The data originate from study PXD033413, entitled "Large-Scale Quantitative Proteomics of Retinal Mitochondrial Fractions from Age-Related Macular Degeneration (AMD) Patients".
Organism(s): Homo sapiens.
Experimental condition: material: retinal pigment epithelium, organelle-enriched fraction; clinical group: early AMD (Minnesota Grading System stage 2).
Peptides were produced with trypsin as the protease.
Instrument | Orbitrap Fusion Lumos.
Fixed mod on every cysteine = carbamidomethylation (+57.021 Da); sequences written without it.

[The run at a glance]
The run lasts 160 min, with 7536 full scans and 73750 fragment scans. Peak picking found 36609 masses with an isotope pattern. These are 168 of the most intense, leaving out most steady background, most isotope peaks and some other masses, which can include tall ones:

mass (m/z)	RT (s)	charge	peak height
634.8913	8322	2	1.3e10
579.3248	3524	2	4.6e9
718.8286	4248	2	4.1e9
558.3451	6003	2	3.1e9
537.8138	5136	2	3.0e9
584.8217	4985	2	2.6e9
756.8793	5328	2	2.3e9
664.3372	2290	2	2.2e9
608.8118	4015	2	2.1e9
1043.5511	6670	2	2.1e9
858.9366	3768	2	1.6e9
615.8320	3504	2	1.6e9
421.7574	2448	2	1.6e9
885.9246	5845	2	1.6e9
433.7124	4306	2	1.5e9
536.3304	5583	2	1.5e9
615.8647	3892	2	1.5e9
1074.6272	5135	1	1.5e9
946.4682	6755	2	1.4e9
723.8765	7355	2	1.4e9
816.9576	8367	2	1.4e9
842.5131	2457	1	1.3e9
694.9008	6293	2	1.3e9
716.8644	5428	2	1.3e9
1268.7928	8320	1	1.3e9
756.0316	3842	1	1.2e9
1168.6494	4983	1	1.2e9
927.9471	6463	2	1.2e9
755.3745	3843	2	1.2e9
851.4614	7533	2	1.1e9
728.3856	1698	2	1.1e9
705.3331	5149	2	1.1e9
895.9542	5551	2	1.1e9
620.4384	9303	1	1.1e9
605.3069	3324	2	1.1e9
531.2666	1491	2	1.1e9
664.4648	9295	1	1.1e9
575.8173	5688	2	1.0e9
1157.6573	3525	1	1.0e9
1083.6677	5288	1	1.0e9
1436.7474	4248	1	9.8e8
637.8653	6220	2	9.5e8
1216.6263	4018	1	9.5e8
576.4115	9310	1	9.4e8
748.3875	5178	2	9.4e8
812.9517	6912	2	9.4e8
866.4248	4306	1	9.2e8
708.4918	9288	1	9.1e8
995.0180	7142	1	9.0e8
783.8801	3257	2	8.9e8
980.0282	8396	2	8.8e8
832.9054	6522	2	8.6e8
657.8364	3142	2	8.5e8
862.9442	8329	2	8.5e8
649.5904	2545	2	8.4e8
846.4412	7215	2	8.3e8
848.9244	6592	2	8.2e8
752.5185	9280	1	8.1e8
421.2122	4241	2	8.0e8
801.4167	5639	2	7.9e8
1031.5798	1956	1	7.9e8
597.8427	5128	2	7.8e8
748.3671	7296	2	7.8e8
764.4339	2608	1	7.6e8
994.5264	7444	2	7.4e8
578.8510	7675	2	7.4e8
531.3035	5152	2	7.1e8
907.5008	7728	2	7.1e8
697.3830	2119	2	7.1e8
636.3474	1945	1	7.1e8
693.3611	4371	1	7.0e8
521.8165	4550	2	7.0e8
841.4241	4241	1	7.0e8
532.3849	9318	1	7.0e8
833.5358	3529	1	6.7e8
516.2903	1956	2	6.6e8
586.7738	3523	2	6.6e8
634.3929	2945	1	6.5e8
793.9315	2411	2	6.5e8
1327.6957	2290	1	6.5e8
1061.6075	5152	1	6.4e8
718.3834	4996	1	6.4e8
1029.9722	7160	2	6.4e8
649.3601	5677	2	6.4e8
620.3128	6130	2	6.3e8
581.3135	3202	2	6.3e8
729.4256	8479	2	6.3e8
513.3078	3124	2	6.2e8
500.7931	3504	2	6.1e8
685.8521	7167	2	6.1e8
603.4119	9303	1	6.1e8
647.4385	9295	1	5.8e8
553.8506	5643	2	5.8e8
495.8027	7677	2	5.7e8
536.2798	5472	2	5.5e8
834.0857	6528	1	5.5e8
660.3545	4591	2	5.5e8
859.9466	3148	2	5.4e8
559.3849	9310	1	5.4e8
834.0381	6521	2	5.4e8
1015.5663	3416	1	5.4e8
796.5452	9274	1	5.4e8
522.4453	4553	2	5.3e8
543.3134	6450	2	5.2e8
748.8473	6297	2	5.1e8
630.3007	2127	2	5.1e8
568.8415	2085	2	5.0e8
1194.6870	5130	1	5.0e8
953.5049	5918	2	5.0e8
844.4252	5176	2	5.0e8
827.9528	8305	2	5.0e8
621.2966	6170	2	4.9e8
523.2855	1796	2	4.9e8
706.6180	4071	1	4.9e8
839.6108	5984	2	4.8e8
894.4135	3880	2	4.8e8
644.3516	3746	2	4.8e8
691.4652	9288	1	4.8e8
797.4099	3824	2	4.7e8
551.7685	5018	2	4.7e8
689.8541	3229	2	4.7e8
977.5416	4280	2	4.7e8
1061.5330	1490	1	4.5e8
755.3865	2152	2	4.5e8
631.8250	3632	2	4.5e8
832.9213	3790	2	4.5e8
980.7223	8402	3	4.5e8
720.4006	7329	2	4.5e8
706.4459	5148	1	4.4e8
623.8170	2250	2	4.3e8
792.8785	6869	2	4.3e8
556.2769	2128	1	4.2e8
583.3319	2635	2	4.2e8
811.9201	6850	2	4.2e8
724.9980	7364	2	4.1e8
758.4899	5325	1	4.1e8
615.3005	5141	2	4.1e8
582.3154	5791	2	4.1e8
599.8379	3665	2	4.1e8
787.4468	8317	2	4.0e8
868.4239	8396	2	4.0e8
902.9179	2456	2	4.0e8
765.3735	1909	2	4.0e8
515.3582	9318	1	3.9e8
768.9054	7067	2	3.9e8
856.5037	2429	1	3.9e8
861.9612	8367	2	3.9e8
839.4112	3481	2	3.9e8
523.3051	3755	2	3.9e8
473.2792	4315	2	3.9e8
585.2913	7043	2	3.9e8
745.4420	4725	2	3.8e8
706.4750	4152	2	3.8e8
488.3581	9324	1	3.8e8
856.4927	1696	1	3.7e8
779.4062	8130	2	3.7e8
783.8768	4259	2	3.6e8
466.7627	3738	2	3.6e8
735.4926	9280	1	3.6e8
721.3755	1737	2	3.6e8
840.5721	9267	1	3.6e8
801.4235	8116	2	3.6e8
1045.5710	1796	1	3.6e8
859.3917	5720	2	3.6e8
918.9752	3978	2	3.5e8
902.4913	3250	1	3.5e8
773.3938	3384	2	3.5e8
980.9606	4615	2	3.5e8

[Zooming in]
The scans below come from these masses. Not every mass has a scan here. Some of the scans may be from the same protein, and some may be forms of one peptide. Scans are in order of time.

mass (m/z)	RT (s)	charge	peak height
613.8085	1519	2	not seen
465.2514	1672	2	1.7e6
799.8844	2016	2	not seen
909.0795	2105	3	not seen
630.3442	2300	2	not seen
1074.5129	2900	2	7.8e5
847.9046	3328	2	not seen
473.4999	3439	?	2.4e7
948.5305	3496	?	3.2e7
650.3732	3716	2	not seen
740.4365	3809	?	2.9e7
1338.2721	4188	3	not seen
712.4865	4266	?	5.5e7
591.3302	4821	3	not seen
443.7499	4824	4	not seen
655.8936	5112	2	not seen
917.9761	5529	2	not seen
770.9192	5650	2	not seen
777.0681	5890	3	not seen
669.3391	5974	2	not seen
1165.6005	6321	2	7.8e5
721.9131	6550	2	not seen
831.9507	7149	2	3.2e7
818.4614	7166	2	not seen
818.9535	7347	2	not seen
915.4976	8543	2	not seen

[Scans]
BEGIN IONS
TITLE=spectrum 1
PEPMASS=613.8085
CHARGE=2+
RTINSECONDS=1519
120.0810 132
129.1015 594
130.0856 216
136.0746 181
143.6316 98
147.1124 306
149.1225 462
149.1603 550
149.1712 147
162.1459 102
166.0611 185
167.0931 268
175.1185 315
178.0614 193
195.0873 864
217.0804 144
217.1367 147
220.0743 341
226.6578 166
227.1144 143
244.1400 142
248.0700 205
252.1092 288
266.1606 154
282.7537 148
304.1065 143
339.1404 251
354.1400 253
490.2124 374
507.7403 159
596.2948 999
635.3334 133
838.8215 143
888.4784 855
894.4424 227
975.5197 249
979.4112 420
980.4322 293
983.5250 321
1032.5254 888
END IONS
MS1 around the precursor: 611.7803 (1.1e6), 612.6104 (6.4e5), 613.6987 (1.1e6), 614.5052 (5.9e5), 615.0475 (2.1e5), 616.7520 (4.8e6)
What each peak is:
| m/z | ion |
|---|---|
| 175.1185 | y1 |
| 888.4784 | y8 |
| 975.5197 | y9 |
| 1032.5254 | y10 |
| 195.0873 | b2 |
| 252.1092 | b3 |
| 339.1404 | b4 |
| 167.0931 | a2 |
Candidate: GHGSPSTSEVLR
Match probability: 90%
Source protein: GPI ethanolamine phosphate transferase 2, catalytic subunit (PIGG, Q5H8A4)

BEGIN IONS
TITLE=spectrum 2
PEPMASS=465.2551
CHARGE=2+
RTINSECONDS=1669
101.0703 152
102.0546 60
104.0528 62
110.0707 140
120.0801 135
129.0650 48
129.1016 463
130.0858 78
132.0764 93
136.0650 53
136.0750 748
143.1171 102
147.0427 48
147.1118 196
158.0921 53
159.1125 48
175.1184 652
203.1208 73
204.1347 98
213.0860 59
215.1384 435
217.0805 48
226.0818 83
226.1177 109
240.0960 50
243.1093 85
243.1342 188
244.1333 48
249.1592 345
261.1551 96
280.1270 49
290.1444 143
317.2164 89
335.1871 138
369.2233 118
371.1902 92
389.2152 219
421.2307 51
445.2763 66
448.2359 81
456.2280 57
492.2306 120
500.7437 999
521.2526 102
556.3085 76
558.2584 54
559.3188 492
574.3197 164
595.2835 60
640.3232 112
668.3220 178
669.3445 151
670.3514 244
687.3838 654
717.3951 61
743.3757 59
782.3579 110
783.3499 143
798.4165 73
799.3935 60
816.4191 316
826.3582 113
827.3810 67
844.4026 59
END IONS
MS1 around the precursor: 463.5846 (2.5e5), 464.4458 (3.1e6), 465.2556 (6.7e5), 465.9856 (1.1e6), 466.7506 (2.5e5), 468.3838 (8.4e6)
What each peak is:
| m/z | ion |
|---|---|
| 175.1184 | y1 |
| 290.1444 | y2 |
| 389.2152 | y3 |
| 559.3188 | y5 |
| 687.3838 | y6 |
| 816.4191 | y7 |
| 243.1342 | b2 |
| 371.1902 | b3 |
| 158.0921 | y1-NH3 |
| 670.3514 | y6-NH3 |
| 335.1871 | y6-H2O++ |
| 798.4165 | y7-H2O |
| 799.3935 | y7-NH3 |
| 215.1384 | a2 |
| 101.0703 | immonium Q |
| 102.0546 | immonium E |
Candidate: IEQGIVDR
Match probability: 99%
Source protein: Volume-regulated anion channel subunit LRRC8A (LRRC8A, Q8IWT6)

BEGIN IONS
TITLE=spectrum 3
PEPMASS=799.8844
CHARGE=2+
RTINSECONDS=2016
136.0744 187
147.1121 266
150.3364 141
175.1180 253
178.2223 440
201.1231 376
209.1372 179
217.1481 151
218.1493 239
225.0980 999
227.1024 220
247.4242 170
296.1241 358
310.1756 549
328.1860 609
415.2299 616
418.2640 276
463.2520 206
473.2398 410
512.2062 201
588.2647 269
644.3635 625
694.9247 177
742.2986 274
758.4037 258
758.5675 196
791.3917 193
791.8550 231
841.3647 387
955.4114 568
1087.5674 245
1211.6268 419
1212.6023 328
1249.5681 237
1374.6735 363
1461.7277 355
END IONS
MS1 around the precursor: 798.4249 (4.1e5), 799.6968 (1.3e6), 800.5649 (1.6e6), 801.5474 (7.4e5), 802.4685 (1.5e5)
What each peak is:
| m/z | ion |
|---|---|
| 147.1121 | y1 |
| 218.1493 | y2 |
| 418.2640 | y4 |
| 644.3635 | y6 |
| 758.4037 | y7 |
| 1087.5674 | y10 |
| 1374.6735 | y13 |
| 1461.7277 | y14 |
| 225.0980 | b2 |
| 512.2062 | b5 |
| 742.2986 | b7 |
| 841.3647 | b8 |
| 955.4114 | b9 |
| 201.1231 | y2-NH3 |
| 227.1024 | int PE |
Candidate: HSSEATEVNPESLAK
Match probability: 99%
Source protein: Zinc finger ZZ-type and EF-hand domain-containing protein 1 (ZZEF1, O43149)

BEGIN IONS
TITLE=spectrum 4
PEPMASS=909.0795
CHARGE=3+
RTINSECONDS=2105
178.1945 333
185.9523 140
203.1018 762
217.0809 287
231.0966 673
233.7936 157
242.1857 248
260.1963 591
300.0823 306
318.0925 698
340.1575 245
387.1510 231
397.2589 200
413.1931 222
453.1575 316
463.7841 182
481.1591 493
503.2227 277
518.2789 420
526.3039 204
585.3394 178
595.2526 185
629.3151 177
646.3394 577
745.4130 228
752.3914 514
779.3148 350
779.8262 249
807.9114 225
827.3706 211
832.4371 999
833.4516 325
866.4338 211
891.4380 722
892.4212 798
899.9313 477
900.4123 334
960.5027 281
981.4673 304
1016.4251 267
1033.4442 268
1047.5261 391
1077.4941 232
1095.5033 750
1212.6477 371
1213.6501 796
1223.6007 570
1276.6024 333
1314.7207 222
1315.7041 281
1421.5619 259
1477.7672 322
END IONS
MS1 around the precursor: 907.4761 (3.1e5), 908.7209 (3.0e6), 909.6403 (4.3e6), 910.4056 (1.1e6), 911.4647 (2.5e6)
What each peak is:
| m/z | ion |
|---|---|
| 260.1963 | y2 |
| 518.2789 | y4 |
| 646.3394 | y5 |
| 745.4130 | y6 |
| 832.4371 | y7 |
| 960.5027 | y8 |
| 1047.5261 | y9 |
| 1276.6024 | y11 |
| 231.0966 | b2 |
| 1033.4442 | b9 |
| 242.1857 | y2-H2O |
| 629.3151 | y5-NH3 |
| 1016.4251 | b9-NH3 |
| 203.1018 | a2 |
| 387.1510 | int QEE |
Candidate: TESENQKESLSSEDNSQSVQEELK
Match probability: 90%
Source protein: Rab effector MyRIP (MYRIP, Q8NFW9)

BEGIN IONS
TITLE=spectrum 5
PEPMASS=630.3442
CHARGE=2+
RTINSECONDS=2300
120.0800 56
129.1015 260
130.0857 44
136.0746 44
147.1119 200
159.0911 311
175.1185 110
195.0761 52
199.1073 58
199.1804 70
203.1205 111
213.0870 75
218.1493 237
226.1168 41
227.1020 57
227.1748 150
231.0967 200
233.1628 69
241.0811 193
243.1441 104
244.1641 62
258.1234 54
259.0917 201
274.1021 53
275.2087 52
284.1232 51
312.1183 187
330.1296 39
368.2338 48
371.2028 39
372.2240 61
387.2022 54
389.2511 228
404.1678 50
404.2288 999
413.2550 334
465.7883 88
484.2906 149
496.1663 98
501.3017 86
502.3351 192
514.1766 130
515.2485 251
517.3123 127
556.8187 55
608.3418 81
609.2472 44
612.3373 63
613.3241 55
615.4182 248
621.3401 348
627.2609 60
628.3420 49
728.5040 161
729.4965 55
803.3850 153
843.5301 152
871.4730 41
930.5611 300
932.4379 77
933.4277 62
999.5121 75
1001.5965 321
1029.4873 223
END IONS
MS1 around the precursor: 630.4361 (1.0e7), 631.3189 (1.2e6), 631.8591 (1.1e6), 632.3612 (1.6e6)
What each peak is:
| m/z | ion |
|---|---|
| 147.1119 | y1 |
| 275.2087 | y2 |
| 389.2511 | y3 |
| 502.3351 | y4 |
| 615.4182 | y5 |
| 728.5040 | y6 |
| 843.5301 | y7 |
| 930.5611 | y8 |
| 465.7883 | y8++ |
| 1001.5965 | y9 |
| 501.3017 | y9++ |
| 259.0917 | b2 |
| 330.1296 | b3 |
| 129.1015 | y1-H2O |
| 130.0857 | y1-NH3 |
| 372.2240 | y3-NH3 |
| 556.8187 | y10-H2O++ |
| 241.0811 | b2-H2O |
| 312.1183 | b3-H2O |
| 514.1766 | b5-H2O |
| 627.2609 | b6-H2O |
| 231.0967 | a2 |
| 621.3401 | prec-H2O++ |
| 199.1804 | int LL-CO |
| 227.1748 | int LL |
| 243.1441 | int NK |
| 274.1021 | int ASD |
Candidate: EEASDLLLNKK
Match probability: 99%
Source protein: Unconventional myosin-Ie (MYO1E, Q12965)

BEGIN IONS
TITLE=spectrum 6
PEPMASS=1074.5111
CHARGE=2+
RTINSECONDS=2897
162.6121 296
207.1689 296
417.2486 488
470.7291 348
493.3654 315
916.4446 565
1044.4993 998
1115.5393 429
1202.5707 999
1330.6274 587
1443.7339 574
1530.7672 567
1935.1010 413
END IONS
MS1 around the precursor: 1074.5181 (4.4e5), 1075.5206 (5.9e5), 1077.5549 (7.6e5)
What each peak is:
| m/z | ion |
|---|---|
| 417.2486 | y3 |
| 916.4446 | y10 |
| 1044.4993 | y12 |
| 1115.5393 | y13 |
| 1202.5707 | y14 |
| 1330.6274 | y15 |
Candidate: AAAESSTSLQSAGAGGGGVGDLER
Match probability: 90%
Source protein: Proton myo-inositol cotransporter (SLC2A13, Q96QE2)

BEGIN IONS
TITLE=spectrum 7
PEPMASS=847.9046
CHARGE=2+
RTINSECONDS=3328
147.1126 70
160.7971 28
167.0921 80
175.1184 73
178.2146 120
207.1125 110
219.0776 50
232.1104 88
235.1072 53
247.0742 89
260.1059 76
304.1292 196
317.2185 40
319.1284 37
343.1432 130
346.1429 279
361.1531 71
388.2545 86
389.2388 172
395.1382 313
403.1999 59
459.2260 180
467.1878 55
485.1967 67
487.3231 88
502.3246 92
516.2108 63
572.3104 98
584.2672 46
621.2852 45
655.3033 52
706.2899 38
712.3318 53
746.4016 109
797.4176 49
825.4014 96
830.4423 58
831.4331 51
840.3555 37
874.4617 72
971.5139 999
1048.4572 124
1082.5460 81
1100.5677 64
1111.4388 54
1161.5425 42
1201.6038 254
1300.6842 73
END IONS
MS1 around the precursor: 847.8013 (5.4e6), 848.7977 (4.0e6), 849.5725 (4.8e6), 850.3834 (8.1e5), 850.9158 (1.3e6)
What each peak is:
| m/z | ion |
|---|---|
| 147.1126 | y1 |
| 317.2185 | y3 |
| 388.2545 | y4 |
| 487.3231 | y5 |
| 746.4016 | y8 |
| 874.4617 | y10 |
| 971.5139 | y11 |
| 1201.6038 | y13 |
| 1300.6842 | y14 |
| 235.1072 | b2 |
| 395.1382 | b3 |
| 1082.5460 | y12-H2O |
| 706.2899 | b6-H2O |
| 207.1125 | a2 |
| 232.1104 | int CV-CO |
| 260.1059 | int CV |
| 343.1432 | int CVT-H2O |
| 361.1531 | int CVT |
| 485.1967 | int PGAGSD |
Candidate: AYCVTEPGAGSDVAGIK
Match probability: 99%
Source protein: Medium-chain specific acyl-CoA dehydrogenase, mitochondrial (ACADM, P11310)

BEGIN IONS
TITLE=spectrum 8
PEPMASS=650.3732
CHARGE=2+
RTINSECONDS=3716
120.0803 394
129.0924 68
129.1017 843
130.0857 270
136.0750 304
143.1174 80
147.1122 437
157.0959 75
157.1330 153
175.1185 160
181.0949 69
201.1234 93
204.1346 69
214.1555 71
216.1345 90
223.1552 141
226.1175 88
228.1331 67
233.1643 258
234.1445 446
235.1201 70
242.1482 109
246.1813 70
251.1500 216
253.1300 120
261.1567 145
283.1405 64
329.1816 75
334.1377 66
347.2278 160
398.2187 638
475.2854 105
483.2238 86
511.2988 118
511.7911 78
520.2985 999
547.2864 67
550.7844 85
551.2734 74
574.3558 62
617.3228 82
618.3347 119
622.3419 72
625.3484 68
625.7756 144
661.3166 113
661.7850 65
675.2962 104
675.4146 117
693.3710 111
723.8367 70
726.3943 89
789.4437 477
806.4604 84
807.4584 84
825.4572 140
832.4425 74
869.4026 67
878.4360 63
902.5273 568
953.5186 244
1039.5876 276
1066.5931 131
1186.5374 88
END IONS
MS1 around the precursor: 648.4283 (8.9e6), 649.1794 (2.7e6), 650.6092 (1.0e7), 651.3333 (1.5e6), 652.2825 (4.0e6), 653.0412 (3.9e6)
What each peak is:
| m/z | ion |
|---|---|
| 147.1122 | y1 |
| 234.1445 | y2 |
| 347.2278 | y3 |
| 475.2854 | y4 |
| 574.3558 | y5 |
| 789.4437 | y7 |
| 902.5273 | y8 |
| 1039.5876 | y9 |
| 520.2985 | y9++ |
| 261.1567 | b2 |
| 398.2187 | b3 |
| 511.2988 | b4 |
| 625.3484 | b5 |
| 726.3943 | b6 |
| 825.4572 | b7 |
| 953.5186 | b8 |
| 1066.5931 | b9 |
| 129.1017 | y1-H2O |
| 130.0857 | y1-NH3 |
| 216.1345 | y2-H2O |
| 511.7911 | y9-NH3++ |
| 807.4584 | b7-H2O |
| 233.1643 | a2 |
| 201.1234 | int TV |
| 214.1555 | int QL-CO |
| 223.1552 | int LH-CO |
| 228.1331 | int LN |
| 242.1482 | int QL |
| 251.1500 | int LH |
| 329.1816 | int LNT |
| 120.0803 | immonium F |
Candidate: FLHLNTVQLSK
Match probability: 99%
Source protein: GPI ethanolamine phosphate transferase 2, catalytic subunit (PIGG, Q5H8A4)

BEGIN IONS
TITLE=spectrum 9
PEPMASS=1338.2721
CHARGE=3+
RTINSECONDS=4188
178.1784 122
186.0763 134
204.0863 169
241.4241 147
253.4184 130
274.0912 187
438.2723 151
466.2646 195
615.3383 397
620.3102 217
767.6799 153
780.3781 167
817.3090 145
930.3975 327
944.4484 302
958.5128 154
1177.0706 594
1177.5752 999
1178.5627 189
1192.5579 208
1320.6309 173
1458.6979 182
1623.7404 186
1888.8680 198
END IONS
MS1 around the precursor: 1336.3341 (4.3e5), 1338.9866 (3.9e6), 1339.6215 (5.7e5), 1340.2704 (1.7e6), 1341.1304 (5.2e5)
What each peak is:
| m/z | ion |
|---|---|
| 615.3383 | y5 |
| 958.5128 | y8 |
| 944.4484 | y17++ |
| 1177.0706 | y22++ |
| 817.3090 | b7 |
| 930.3975 | b8 |
| 1458.6979 | y13-NH3 |
| 466.2646 | int PPTGL |
| 1177.5752 | y22++ iso1 |
Candidate: DPSCQTQISDSPADASPPTGLPDAEDSEVSSQKPIEEK
Match probability: 60%
Source protein: Zinc finger ZZ-type and EF-hand domain-containing protein 1 (ZZEF1, O43149), if the peptide is right

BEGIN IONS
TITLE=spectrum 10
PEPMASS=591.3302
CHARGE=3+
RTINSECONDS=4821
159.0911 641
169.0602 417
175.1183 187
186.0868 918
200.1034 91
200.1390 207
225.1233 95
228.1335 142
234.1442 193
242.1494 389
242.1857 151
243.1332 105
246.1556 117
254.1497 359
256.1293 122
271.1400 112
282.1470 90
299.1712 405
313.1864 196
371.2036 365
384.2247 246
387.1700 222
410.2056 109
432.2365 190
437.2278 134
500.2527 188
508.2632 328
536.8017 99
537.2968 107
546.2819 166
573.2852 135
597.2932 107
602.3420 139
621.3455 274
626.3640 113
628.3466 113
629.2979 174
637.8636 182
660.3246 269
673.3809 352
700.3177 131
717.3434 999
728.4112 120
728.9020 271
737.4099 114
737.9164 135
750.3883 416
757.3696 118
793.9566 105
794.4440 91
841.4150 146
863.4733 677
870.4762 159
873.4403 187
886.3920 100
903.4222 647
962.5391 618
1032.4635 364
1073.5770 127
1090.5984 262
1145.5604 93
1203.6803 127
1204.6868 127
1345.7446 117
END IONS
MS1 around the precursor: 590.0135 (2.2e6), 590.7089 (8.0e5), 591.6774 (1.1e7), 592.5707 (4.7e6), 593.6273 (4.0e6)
What each peak is:
| m/z | ion |
|---|---|
| 234.1442 | y2 |
| 371.2036 | y3 |
| 508.2632 | y4 |
| 621.3455 | y5 |
| 750.3883 | y6 |
| 863.4733 | y7 |
| 432.2365 | y7++ |
| 962.5391 | y8 |
| 1090.5984 | y9 |
| 1203.6803 | y10 |
| 602.3420 | y10++ |
| 637.8636 | y11++ |
| 1345.7446 | y12 |
| 673.3809 | y12++ |
| 737.4099 | y13++ |
| 793.9566 | y14++ |
| 186.0868 | b2 |
| 299.1712 | b3 |
| 1073.5770 | y9-NH3 |
| 536.8017 | y9-H2O++ |
| 728.4112 | y13-H2O++ |
| 728.9020 | y13-NH3++ |
| 169.0602 | b2-NH3 |
| 282.1470 | b3-NH3 |
| 410.2056 | b4-NH3 |
| 200.1034 | int QA |
| 200.1390 | int NL-CO |
| 225.1233 | int LE-H2O |
| 228.1335 | int NL |
| 242.1494 | int LQ |
| 243.1332 | int LE |
| 271.1400 | int QAA |
| 313.1864 | int LQA |
| 384.2247 | int LQAA |
| 737.9164 | y13++ iso1 |
| 1204.6868 | y10 iso1 |
Candidate: ANLQAALQVLELHHSK
Match probability: 99%
Source protein: Vam6/Vps39-like protein (VPS39, Q96JC1)
Probable co-eluting peptide: LKPGTMIEWGNNWAR [z=3] - y1 175.1183, b2 242.1857, y2 246.1556, b6 628.3466, y5 660.3246, y6 717.3434, b8 870.4762, y7 903.4222, y8 1032.4635

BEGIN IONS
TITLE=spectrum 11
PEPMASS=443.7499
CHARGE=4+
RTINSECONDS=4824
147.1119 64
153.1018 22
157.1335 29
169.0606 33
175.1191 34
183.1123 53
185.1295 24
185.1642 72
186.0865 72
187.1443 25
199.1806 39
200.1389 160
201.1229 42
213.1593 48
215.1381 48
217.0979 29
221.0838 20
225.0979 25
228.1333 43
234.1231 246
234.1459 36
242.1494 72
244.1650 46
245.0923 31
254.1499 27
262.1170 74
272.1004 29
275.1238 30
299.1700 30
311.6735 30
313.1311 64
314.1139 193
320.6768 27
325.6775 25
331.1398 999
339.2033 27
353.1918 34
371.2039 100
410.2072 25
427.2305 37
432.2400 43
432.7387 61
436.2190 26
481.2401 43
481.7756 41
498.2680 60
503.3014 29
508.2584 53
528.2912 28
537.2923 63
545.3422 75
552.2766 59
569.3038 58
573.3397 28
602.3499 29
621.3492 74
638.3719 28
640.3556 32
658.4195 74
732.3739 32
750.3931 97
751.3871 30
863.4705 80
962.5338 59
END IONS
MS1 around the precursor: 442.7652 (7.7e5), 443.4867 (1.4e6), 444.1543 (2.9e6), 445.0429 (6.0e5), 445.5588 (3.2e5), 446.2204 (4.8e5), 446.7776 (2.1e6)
Same neutral mass as scan 10, in a different charge state and at about the same time. Shared peaks include that scan's y3, y4, y5, y6, y7, y7++, y8 and y10++.
What each peak is:
| m/z | ion |
|---|---|
| 147.1119 | y1 |
| 234.1459 | y2 |
| 371.2039 | y3 |
| 508.2584 | y4 |
| 621.3492 | y5 |
| 750.3931 | y6 |
| 863.4705 | y7 |
| 432.2400 | y7++ |
| 962.5338 | y8 |
| 481.7756 | y8++ |
| 602.3499 | y10++ |
| 186.0865 | b2 |
| 299.1700 | b3 |
| 427.2305 | b4 |
| 498.2680 | b5 |
| 569.3038 | b6 |
| 353.1918 | y3-H2O |
| 732.3739 | y6-H2O |
| 537.2923 | y9-NH3++ |
| 169.0606 | b2-NH3 |
| 410.2072 | b4-NH3 |
| 481.2401 | b5-NH3 |
| 552.2766 | b6-NH3 |
Candidate: ANLQAALQVLELHHSK
Match probability: 99%
Source protein: Vam6/Vps39-like protein (VPS39, Q96JC1)

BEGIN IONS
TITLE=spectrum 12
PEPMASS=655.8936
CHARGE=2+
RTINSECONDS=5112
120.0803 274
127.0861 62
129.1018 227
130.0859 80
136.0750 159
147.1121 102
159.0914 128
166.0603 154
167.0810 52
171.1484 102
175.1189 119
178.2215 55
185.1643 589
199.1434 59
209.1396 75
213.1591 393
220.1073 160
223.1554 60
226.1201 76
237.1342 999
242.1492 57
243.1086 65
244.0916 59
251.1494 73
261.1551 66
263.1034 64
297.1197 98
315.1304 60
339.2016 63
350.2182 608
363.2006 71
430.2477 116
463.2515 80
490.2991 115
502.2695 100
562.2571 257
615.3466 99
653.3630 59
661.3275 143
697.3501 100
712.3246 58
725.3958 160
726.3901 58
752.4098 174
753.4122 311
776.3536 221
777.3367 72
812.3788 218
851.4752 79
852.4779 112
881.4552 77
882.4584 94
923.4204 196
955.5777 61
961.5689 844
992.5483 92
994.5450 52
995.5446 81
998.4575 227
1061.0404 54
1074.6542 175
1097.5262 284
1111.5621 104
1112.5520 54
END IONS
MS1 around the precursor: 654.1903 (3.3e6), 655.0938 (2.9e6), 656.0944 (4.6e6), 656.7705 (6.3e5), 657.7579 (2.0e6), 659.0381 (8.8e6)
What each peak is:
| m/z | ion |
|---|---|
| 147.1121 | y1 |
| 961.5689 | y9 |
| 1074.6542 | y10 |
| 237.1342 | b2 |
| 350.2182 | b3 |
| 851.4752 | b8 |
| 129.1018 | y1-H2O |
| 130.0859 | y1-NH3 |
| 209.1396 | a2 |
| 226.1201 | int PGA |
| 242.1492 | int GAI |
| 339.2016 | int IPGA |
| 615.3466 | int PGAIYL |
| 136.0750 | immonium Y |
Candidate: VHIPGAIYLSIK
Match probability: 90%
Source protein: Zinc finger ZZ-type and EF-hand domain-containing protein 1 (ZZEF1, O43149)

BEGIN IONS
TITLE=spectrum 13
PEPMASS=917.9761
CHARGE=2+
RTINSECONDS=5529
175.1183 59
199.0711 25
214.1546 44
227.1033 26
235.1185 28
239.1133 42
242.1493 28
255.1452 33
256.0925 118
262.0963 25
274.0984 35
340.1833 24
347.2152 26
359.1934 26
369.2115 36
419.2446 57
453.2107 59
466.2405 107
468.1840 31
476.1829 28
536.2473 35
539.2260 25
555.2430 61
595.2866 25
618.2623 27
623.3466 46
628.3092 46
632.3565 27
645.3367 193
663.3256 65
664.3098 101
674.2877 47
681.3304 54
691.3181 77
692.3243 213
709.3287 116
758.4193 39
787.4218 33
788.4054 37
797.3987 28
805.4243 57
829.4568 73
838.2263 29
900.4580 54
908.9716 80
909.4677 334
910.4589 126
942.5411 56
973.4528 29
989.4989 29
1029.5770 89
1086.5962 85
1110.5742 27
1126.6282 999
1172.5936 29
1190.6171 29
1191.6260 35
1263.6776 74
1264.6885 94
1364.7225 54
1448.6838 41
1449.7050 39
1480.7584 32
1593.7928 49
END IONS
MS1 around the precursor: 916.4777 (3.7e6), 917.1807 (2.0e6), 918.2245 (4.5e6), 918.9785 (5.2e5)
What each peak is:
| m/z | ion |
|---|---|
| 175.1183 | y1 |
| 419.2446 | y3 |
| 645.3367 | y5 |
| 758.4193 | y6 |
| 829.4568 | y7 |
| 942.5411 | y8 |
| 1029.5770 | y9 |
| 1126.6282 | y10 |
| 1263.6776 | y11 |
| 632.3565 | y11++ |
| 1364.7225 | y12 |
| 1593.7928 | y14 |
| 797.3987 | y14++ |
| 242.1493 | b2 |
| 709.3287 | b6 |
| 1190.6171 | b11 |
| 628.3092 | y5-NH3 |
| 623.3466 | y11-H2O++ |
| 788.4054 | y14-H2O++ |
| 453.2107 | b4-H2O |
| 555.2430 | b5-NH3 |
| 691.3181 | b6-H2O |
| 1172.5936 | b11-H2O |
| 214.1546 | a2 |
| 681.3304 | a6 |
| 908.9716 | prec-H2O++ |
| 909.4677 | prec-NH3++ |
| 227.1033 | int PE |
| 235.1185 | int HP |
| 239.1133 | int TH |
| 340.1833 | int IPE |
| 369.2115 | int PSLA |
| 468.1840 | int NDTH |
| 1191.6260 | b11 iso1 |
| 1264.6885 | y11 iso1 |
Candidate: QLNDTHPSLAIPELMR
Match probability: 99%
Source protein: Glycogen phosphorylase, muscle form (PYGM, P11217)

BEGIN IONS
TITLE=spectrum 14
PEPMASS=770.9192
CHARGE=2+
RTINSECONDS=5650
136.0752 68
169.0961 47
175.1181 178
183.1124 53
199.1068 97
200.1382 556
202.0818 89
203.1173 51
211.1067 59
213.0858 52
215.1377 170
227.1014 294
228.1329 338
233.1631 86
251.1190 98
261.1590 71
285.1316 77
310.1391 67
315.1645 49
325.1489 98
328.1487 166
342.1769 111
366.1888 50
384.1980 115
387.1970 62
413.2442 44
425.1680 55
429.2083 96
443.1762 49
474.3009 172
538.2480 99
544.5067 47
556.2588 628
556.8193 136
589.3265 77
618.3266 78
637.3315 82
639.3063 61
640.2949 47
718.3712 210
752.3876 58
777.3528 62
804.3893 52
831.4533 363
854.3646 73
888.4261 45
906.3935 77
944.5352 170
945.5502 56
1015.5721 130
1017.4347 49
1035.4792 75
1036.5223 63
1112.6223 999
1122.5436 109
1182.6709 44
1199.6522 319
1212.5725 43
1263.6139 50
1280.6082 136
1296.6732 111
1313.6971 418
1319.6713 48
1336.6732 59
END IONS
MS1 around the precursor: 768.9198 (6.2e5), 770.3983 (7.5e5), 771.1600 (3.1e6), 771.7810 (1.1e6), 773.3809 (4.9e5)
What each peak is:
| m/z | ion |
|---|---|
| 175.1181 | y1 |
| 474.3009 | y4 |
| 589.3265 | y5 |
| 718.3712 | y6 |
| 831.4533 | y7 |
| 944.5352 | y8 |
| 1015.5721 | y9 |
| 1112.6223 | y10 |
| 556.8193 | y10++ |
| 1199.6522 | y11 |
| 1313.6971 | y12 |
| 228.1329 | b2 |
| 342.1769 | b3 |
| 429.2083 | b4 |
| 1296.6732 | y12-NH3 |
| 211.1067 | b2-NH3 |
| 325.1489 | b3-NH3 |
| 200.1382 | a2 |
| 169.0961 | int PA |
| 202.0818 | int NS |
| 315.1645 | int LNS |
Candidate: NLNSPALLEDSVIR
Match probability: 99%
Source protein: GPI ethanolamine phosphate transferase 2, catalytic subunit (PIGG, Q5H8A4)

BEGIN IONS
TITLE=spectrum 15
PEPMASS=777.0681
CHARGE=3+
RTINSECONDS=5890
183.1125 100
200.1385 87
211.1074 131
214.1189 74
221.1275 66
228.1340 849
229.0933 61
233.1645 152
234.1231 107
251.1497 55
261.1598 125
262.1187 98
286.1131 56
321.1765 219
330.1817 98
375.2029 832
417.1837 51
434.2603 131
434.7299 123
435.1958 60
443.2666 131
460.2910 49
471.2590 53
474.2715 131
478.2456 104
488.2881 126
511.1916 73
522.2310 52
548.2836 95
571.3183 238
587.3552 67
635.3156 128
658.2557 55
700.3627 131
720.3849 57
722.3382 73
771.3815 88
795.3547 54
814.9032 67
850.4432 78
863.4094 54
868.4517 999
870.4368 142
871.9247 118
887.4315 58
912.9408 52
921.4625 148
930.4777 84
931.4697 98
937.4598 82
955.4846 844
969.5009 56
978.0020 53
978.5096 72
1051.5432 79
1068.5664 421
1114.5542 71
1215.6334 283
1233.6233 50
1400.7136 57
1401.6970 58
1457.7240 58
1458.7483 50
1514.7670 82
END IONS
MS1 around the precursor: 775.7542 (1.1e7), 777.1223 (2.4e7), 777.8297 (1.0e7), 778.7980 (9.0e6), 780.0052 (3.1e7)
What each peak is:
| m/z | ion |
|---|---|
| 321.1765 | y3 |
| 434.2603 | y4 |
| 571.3183 | y5 |
| 700.3627 | y6 |
| 868.4517 | y8 |
| 434.7299 | y8++ |
| 955.4846 | y9 |
| 478.2456 | y9++ |
| 1068.5664 | y10 |
| 1215.6334 | y11 |
| 1400.7136 | y13 |
| 1514.7670 | y15 |
| 814.9032 | y16++ |
| 871.9247 | y17++ |
| 921.4625 | y18++ |
| 978.0020 | y19++ |
| 1051.5432 | y20++ |
| 228.1340 | b2 |
| 375.2029 | b3 |
| 488.2881 | b4 |
| 587.3552 | b5 |
| 1114.5542 | b11 |
| 850.4432 | y8-H2O |
| 863.4094 | y17-NH3++ |
| 912.9408 | y18-NH3++ |
| 211.1074 | b2-NH3 |
| 471.2590 | b4-NH3 |
| 200.1385 | a2 |
| 460.2910 | a4 |
| 214.1189 | int VN |
| 229.0933 | int NN |
| 233.1645 | int FL-CO |
| 234.1231 | int NF-CO |
| 251.1497 | int HI |
| 261.1598 | int FL |
| 262.1187 | int NF |
| 286.1131 | int NNG |
| 435.1958 | int PAEH |
| 474.2715 | int NFLV |
| 548.2836 | int PAEHI |
| 635.3156 | int PAEHIS |
| 978.5096 | y19++ iso1 |
Candidate: INFLVNNGGGQFLSPAEHISSK
Match probability: 99%
Source protein: Peroxisomal trans-2-enoyl-CoA reductase (PECR, Q9BY49)

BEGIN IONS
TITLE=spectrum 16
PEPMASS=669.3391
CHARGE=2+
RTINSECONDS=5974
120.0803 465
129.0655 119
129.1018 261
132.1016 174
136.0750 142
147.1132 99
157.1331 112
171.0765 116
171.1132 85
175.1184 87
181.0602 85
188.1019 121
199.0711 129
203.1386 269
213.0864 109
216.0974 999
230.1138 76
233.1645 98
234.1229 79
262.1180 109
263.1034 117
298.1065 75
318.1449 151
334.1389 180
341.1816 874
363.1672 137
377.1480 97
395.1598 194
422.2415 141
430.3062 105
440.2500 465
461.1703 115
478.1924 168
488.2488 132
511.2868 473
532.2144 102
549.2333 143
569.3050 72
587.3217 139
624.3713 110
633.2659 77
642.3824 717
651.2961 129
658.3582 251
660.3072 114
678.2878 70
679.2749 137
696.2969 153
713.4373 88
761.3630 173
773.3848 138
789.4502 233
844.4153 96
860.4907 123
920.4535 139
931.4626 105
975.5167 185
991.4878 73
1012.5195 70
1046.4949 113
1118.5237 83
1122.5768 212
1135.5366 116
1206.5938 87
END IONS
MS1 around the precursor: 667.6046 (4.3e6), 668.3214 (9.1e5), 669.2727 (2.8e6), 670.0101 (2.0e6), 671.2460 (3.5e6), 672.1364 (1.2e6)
What each peak is:
| m/z | ion |
|---|---|
| 132.1016 | y1 |
| 203.1386 | y2 |
| 430.3062 | y4 |
| 642.3824 | y6 |
| 789.4502 | y7 |
| 860.4907 | y8 |
| 975.5167 | y9 |
| 1122.5768 | y10 |
| 216.0974 | b2 |
| 363.1672 | b3 |
| 478.1924 | b4 |
| 549.2333 | b5 |
| 696.2969 | b6 |
| 1135.5366 | b10 |
| 1206.5938 | b11 |
| 624.3713 | y6-H2O |
| 422.2415 | y8-NH3++ |
| 199.0711 | b2-NH3 |
| 461.1703 | b4-NH3 |
| 678.2878 | b6-H2O |
| 679.2749 | b6-NH3 |
| 1118.5237 | b10-NH3 |
| 188.1019 | a2 |
| 171.1132 | int VA |
| 213.0864 | int PD |
| 234.1229 | int NF-CO |
| 262.1180 | int NF |
| 263.1034 | int FD |
| 334.1389 | int FDA |
| 341.1816 | int PDK |
| 377.1480 | int NFD |
| 440.2500 | int PDKV |
| 488.2488 | int FPDK |
| 511.2868 | int PDKVA |
| 120.0803 | immonium F |
Candidate: TNFDAFPDKVAI
Match probability: 99%
Source protein: Glycogen phosphorylase, muscle form (PYGM, P11217)

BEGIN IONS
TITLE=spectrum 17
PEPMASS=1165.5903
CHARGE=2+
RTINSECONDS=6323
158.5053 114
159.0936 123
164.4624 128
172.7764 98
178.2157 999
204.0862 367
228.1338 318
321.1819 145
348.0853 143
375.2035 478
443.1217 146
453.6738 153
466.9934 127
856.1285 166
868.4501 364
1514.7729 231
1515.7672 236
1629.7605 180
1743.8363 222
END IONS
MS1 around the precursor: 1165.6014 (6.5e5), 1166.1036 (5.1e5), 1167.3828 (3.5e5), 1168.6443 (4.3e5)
Against scan 15, this peptide measures about 0.98 Da heavier. Shared peaks include that scan's b2, b3, y3, y8 and y15.
What each peak is:
| m/z | ion |
|---|---|
| 321.1819 | y3 |
| 868.4501 | y8 |
| 1514.7729 | y15 |
| 1629.7605 | y16 |
| 1743.8363 | y17 |
| 228.1338 | b2 |
| 375.2035 | b3 |
| 1515.7672 | y15 iso1 |
Candidate: INFLVNN[+0.9840]GGGQFLSPAEHISSK
Match probability: 80%
Alternatives: INFLVN[+0.9840]NGGGQFLSPAEHISSK (confidence 5%)
Source protein: Peroxisomal trans-2-enoyl-CoA reductase (PECR, Q9BY49)

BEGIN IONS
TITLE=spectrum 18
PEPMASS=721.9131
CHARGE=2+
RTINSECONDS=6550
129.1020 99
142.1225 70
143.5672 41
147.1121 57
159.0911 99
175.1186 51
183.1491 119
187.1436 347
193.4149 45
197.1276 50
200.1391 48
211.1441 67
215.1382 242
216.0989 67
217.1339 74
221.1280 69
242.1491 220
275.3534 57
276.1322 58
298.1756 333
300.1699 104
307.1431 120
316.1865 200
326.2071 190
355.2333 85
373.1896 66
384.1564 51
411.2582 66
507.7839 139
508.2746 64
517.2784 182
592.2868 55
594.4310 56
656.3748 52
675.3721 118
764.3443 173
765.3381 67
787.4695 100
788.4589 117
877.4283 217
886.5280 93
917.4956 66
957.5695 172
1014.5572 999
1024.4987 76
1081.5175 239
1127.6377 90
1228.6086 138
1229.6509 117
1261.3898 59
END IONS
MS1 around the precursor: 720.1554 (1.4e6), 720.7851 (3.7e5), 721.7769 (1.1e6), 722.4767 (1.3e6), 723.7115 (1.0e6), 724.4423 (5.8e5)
What each peak is:
| m/z | ion |
|---|---|
| 175.1186 | y1 |
| 675.3721 | y7 |
| 788.4589 | y8 |
| 917.4956 | y9 |
| 1014.5572 | y10 |
| 507.7839 | y10++ |
| 1127.6377 | y11 |
| 215.1382 | b2 |
| 316.1865 | b3 |
| 197.1276 | b2-H2O |
| 298.1756 | b3-H2O |
| 411.2582 | b4-H2O |
| 187.1436 | a2 |
| 183.1491 | int LP-CO |
| 211.1441 | int LP |
| 216.0989 | int ASG |
Candidate: TLTLPEIAASGLTR
Match probability: 99%
Source protein: Protein rogdi homolog (ROGDI, Q9GZN7)

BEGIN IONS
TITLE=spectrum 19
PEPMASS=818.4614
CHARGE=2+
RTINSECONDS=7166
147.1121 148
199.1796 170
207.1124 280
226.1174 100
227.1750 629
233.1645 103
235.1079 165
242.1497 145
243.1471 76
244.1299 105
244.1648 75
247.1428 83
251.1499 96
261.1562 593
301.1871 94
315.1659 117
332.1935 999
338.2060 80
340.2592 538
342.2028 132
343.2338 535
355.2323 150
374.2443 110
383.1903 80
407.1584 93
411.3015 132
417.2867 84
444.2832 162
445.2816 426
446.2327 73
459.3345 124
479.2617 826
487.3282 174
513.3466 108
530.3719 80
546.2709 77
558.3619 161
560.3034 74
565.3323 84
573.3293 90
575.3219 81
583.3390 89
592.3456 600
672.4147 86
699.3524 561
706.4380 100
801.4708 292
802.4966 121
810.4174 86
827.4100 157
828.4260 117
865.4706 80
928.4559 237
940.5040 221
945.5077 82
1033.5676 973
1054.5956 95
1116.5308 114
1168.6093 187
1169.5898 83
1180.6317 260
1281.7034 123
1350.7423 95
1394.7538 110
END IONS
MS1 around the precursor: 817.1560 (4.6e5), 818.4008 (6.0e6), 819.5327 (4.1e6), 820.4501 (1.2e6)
What each peak is:
| m/z | ion |
|---|---|
| 699.3524 | y6 |
| 827.4100 | y7 |
| 940.5040 | y8 |
| 1168.6093 | y10 |
| 1281.7034 | y11 |
| 1394.7538 | y12 |
| 242.1497 | b2 |
| 355.2323 | b3 |
| 583.3390 | b5 |
| 338.2060 | b3-NH3 |
| 565.3323 | b5-H2O |
Candidate: QLLLDILQPQQNGR
Match probability: 90%
Source protein: Phosphorylase b kinase regulatory subunit beta (PHKB, Q93100)

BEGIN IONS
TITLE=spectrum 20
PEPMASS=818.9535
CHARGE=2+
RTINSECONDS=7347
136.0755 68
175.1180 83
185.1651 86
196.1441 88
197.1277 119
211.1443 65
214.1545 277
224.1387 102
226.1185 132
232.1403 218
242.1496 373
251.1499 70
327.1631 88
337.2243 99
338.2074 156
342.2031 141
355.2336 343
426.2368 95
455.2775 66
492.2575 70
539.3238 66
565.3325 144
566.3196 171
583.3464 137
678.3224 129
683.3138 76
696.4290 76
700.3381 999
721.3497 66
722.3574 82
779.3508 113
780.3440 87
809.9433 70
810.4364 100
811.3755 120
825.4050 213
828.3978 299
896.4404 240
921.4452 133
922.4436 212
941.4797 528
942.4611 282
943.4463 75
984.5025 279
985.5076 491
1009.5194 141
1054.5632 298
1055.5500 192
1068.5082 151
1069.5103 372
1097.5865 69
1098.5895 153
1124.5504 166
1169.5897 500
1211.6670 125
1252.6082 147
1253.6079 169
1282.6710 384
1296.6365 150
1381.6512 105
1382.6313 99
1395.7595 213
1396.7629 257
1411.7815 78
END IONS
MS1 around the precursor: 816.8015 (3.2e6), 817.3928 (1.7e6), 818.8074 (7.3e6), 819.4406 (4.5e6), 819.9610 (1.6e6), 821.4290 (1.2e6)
Compared with scan 19, the neutral mass is about 0.98 Da heavier. The peaks in common include that scan's b2, b3 and b5. Shifted by that mass: that scan's y6 to 700.3381, y7 to 828.3978, y8 to 941.4797, y10 to 1169.5897, y11 to 1282.6710.
What each peak is:
| m/z | ion |
|---|---|
| 175.1180 | y1 |
| 232.1403 | y2 |
| 700.3381 | y6 |
| 828.3978 | y7 |
| 941.4797 | y8 |
| 1054.5632 | y9 |
| 1169.5897 | y10 |
| 1282.6710 | y11 |
| 1395.7595 | y12 |
| 242.1496 | b2 |
| 355.2336 | b3 |
| 583.3464 | b5 |
| 696.4290 | b6 |
| 683.3138 | y6-NH3 |
| 811.3755 | y7-NH3 |
| 224.1387 | b2-H2O |
| 337.2243 | b3-H2O |
| 338.2074 | b3-NH3 |
| 565.3325 | b5-H2O |
| 566.3196 | b5-NH3 |
| 214.1545 | a2 |
| 809.9433 | prec-H2O++ |
| 810.4364 | prec-NH3++ |
| 226.1185 | int QP |
| 342.2031 | int LLD |
| 1396.7629 | y12 iso1 |
Candidate: QLLLDILQPQQN[+0.9840]GR
Match probability: 90%
Source protein: Phosphorylase b kinase regulatory subunit beta (PHKB, Q93100)

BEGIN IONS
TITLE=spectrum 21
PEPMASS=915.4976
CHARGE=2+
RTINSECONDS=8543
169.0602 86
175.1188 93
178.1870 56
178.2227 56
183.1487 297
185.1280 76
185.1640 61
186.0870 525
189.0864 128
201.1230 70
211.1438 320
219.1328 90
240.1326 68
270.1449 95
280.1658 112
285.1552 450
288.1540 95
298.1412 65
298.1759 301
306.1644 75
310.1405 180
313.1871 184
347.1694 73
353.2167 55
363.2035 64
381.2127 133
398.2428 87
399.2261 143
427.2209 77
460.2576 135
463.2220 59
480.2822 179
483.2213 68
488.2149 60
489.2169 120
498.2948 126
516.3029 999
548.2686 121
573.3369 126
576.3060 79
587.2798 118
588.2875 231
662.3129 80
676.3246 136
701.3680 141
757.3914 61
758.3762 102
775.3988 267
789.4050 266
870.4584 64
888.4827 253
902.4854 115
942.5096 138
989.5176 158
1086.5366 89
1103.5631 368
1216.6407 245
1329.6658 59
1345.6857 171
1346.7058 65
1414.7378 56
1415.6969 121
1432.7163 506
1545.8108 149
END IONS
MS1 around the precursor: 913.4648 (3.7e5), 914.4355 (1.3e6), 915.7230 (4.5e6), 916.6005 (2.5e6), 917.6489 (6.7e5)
What each peak is:
| m/z | ion |
|---|---|
| 219.1328 | y2 |
| 306.1644 | y3 |
| 516.3029 | y5 |
| 942.5096 | y9 |
| 185.1280 | b2 |
| 313.1871 | b3 |
| 460.2576 | b4 |
| 573.3369 | b5 |
| 775.3988 | b7 |
| 888.4827 | b8 |
| 201.1230 | y2-H2O |
| 288.1540 | y3-H2O |
| 498.2948 | y5-H2O |
| 757.3914 | b7-H2O |
| 758.3762 | b7-NH3 |
| 870.4584 | b8-H2O |
| 280.1658 | int TVP-H2O |
| 298.1759 | int TVP |
| 347.1694 | int AQF |
| 399.2261 | int PLST |
| 427.2209 | int PETV |
Candidate: IAQFLSDIPETVPLSTV
Match probability: 99%
Source protein: 3-ketoacyl-CoA thiolase, peroxisomal (ACAA1, P09110)

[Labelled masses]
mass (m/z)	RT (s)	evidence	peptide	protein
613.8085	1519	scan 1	GHGSPSTSEVLR	PIGG
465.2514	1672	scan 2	IEQGIVDR	LRRC8A
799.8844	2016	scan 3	HSSEATEVNPESLAK	ZZEF1
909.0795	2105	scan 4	TESENQKESLSSEDNSQSVQEELK	MYRIP
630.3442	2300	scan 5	EEASDLLLNKK	MYO1E
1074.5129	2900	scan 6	AAAESSTSLQSAGAGGGGVGDLER	SLC2A13
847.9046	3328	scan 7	AYCVTEPGAGSDVAGIK	ACADM
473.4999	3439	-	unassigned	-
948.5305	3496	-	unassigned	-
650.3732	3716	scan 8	FLHLNTVQLSK	PIGG
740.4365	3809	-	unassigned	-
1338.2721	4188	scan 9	DPSCQTQISDSPADASPPTGLPDAEDSEVSSQKPIEEK (uncertain)	ZZEF1, if the peptide is right
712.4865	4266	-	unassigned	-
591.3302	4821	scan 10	ANLQAALQVLELHHSK	VPS39
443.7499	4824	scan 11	ANLQAALQVLELHHSK	VPS39
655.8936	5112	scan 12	VHIPGAIYLSIK	ZZEF1
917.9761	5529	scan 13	QLNDTHPSLAIPELMR	PYGM
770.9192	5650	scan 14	NLNSPALLEDSVIR	PIGG
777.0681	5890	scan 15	INFLVNNGGGQFLSPAEHISSK	PECR
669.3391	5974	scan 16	TNFDAFPDKVAI	PYGM
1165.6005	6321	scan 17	INFLVNN[+0.9840]GGGQFLSPAEHISSK (site uncertain)	PECR
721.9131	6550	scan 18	TLTLPEIAASGLTR	ROGDI
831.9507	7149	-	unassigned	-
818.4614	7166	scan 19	QLLLDILQPQQNGR	PHKB
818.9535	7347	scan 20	QLLLDILQPQQN[+0.9840]GR	PHKB
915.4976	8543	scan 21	IAQFLSDIPETVPLSTV	ACAA1

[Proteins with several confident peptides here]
- Scans 1, 8 and 14: 3 peptides of GPI ethanolamine phosphate transferase 2, catalytic subunit (PIGG, Q5H8A4). These scans cover residues 136-149, 350-360 and 636-647 of its 983 residues.
- Scans 3 and 12: 2 peptides of Zinc finger ZZ-type and EF-hand domain-containing protein 1 (ZZEF1, O43149). These scans cover residues 1404-1418 and 2718-2729 of its 2961 residues. Scan 9 may belong here too.
- Scans 13 and 16: 2 peptides of Glycogen phosphorylase, muscle form (PYGM, P11217). These scans cover residues 325-352 of its 842 residues.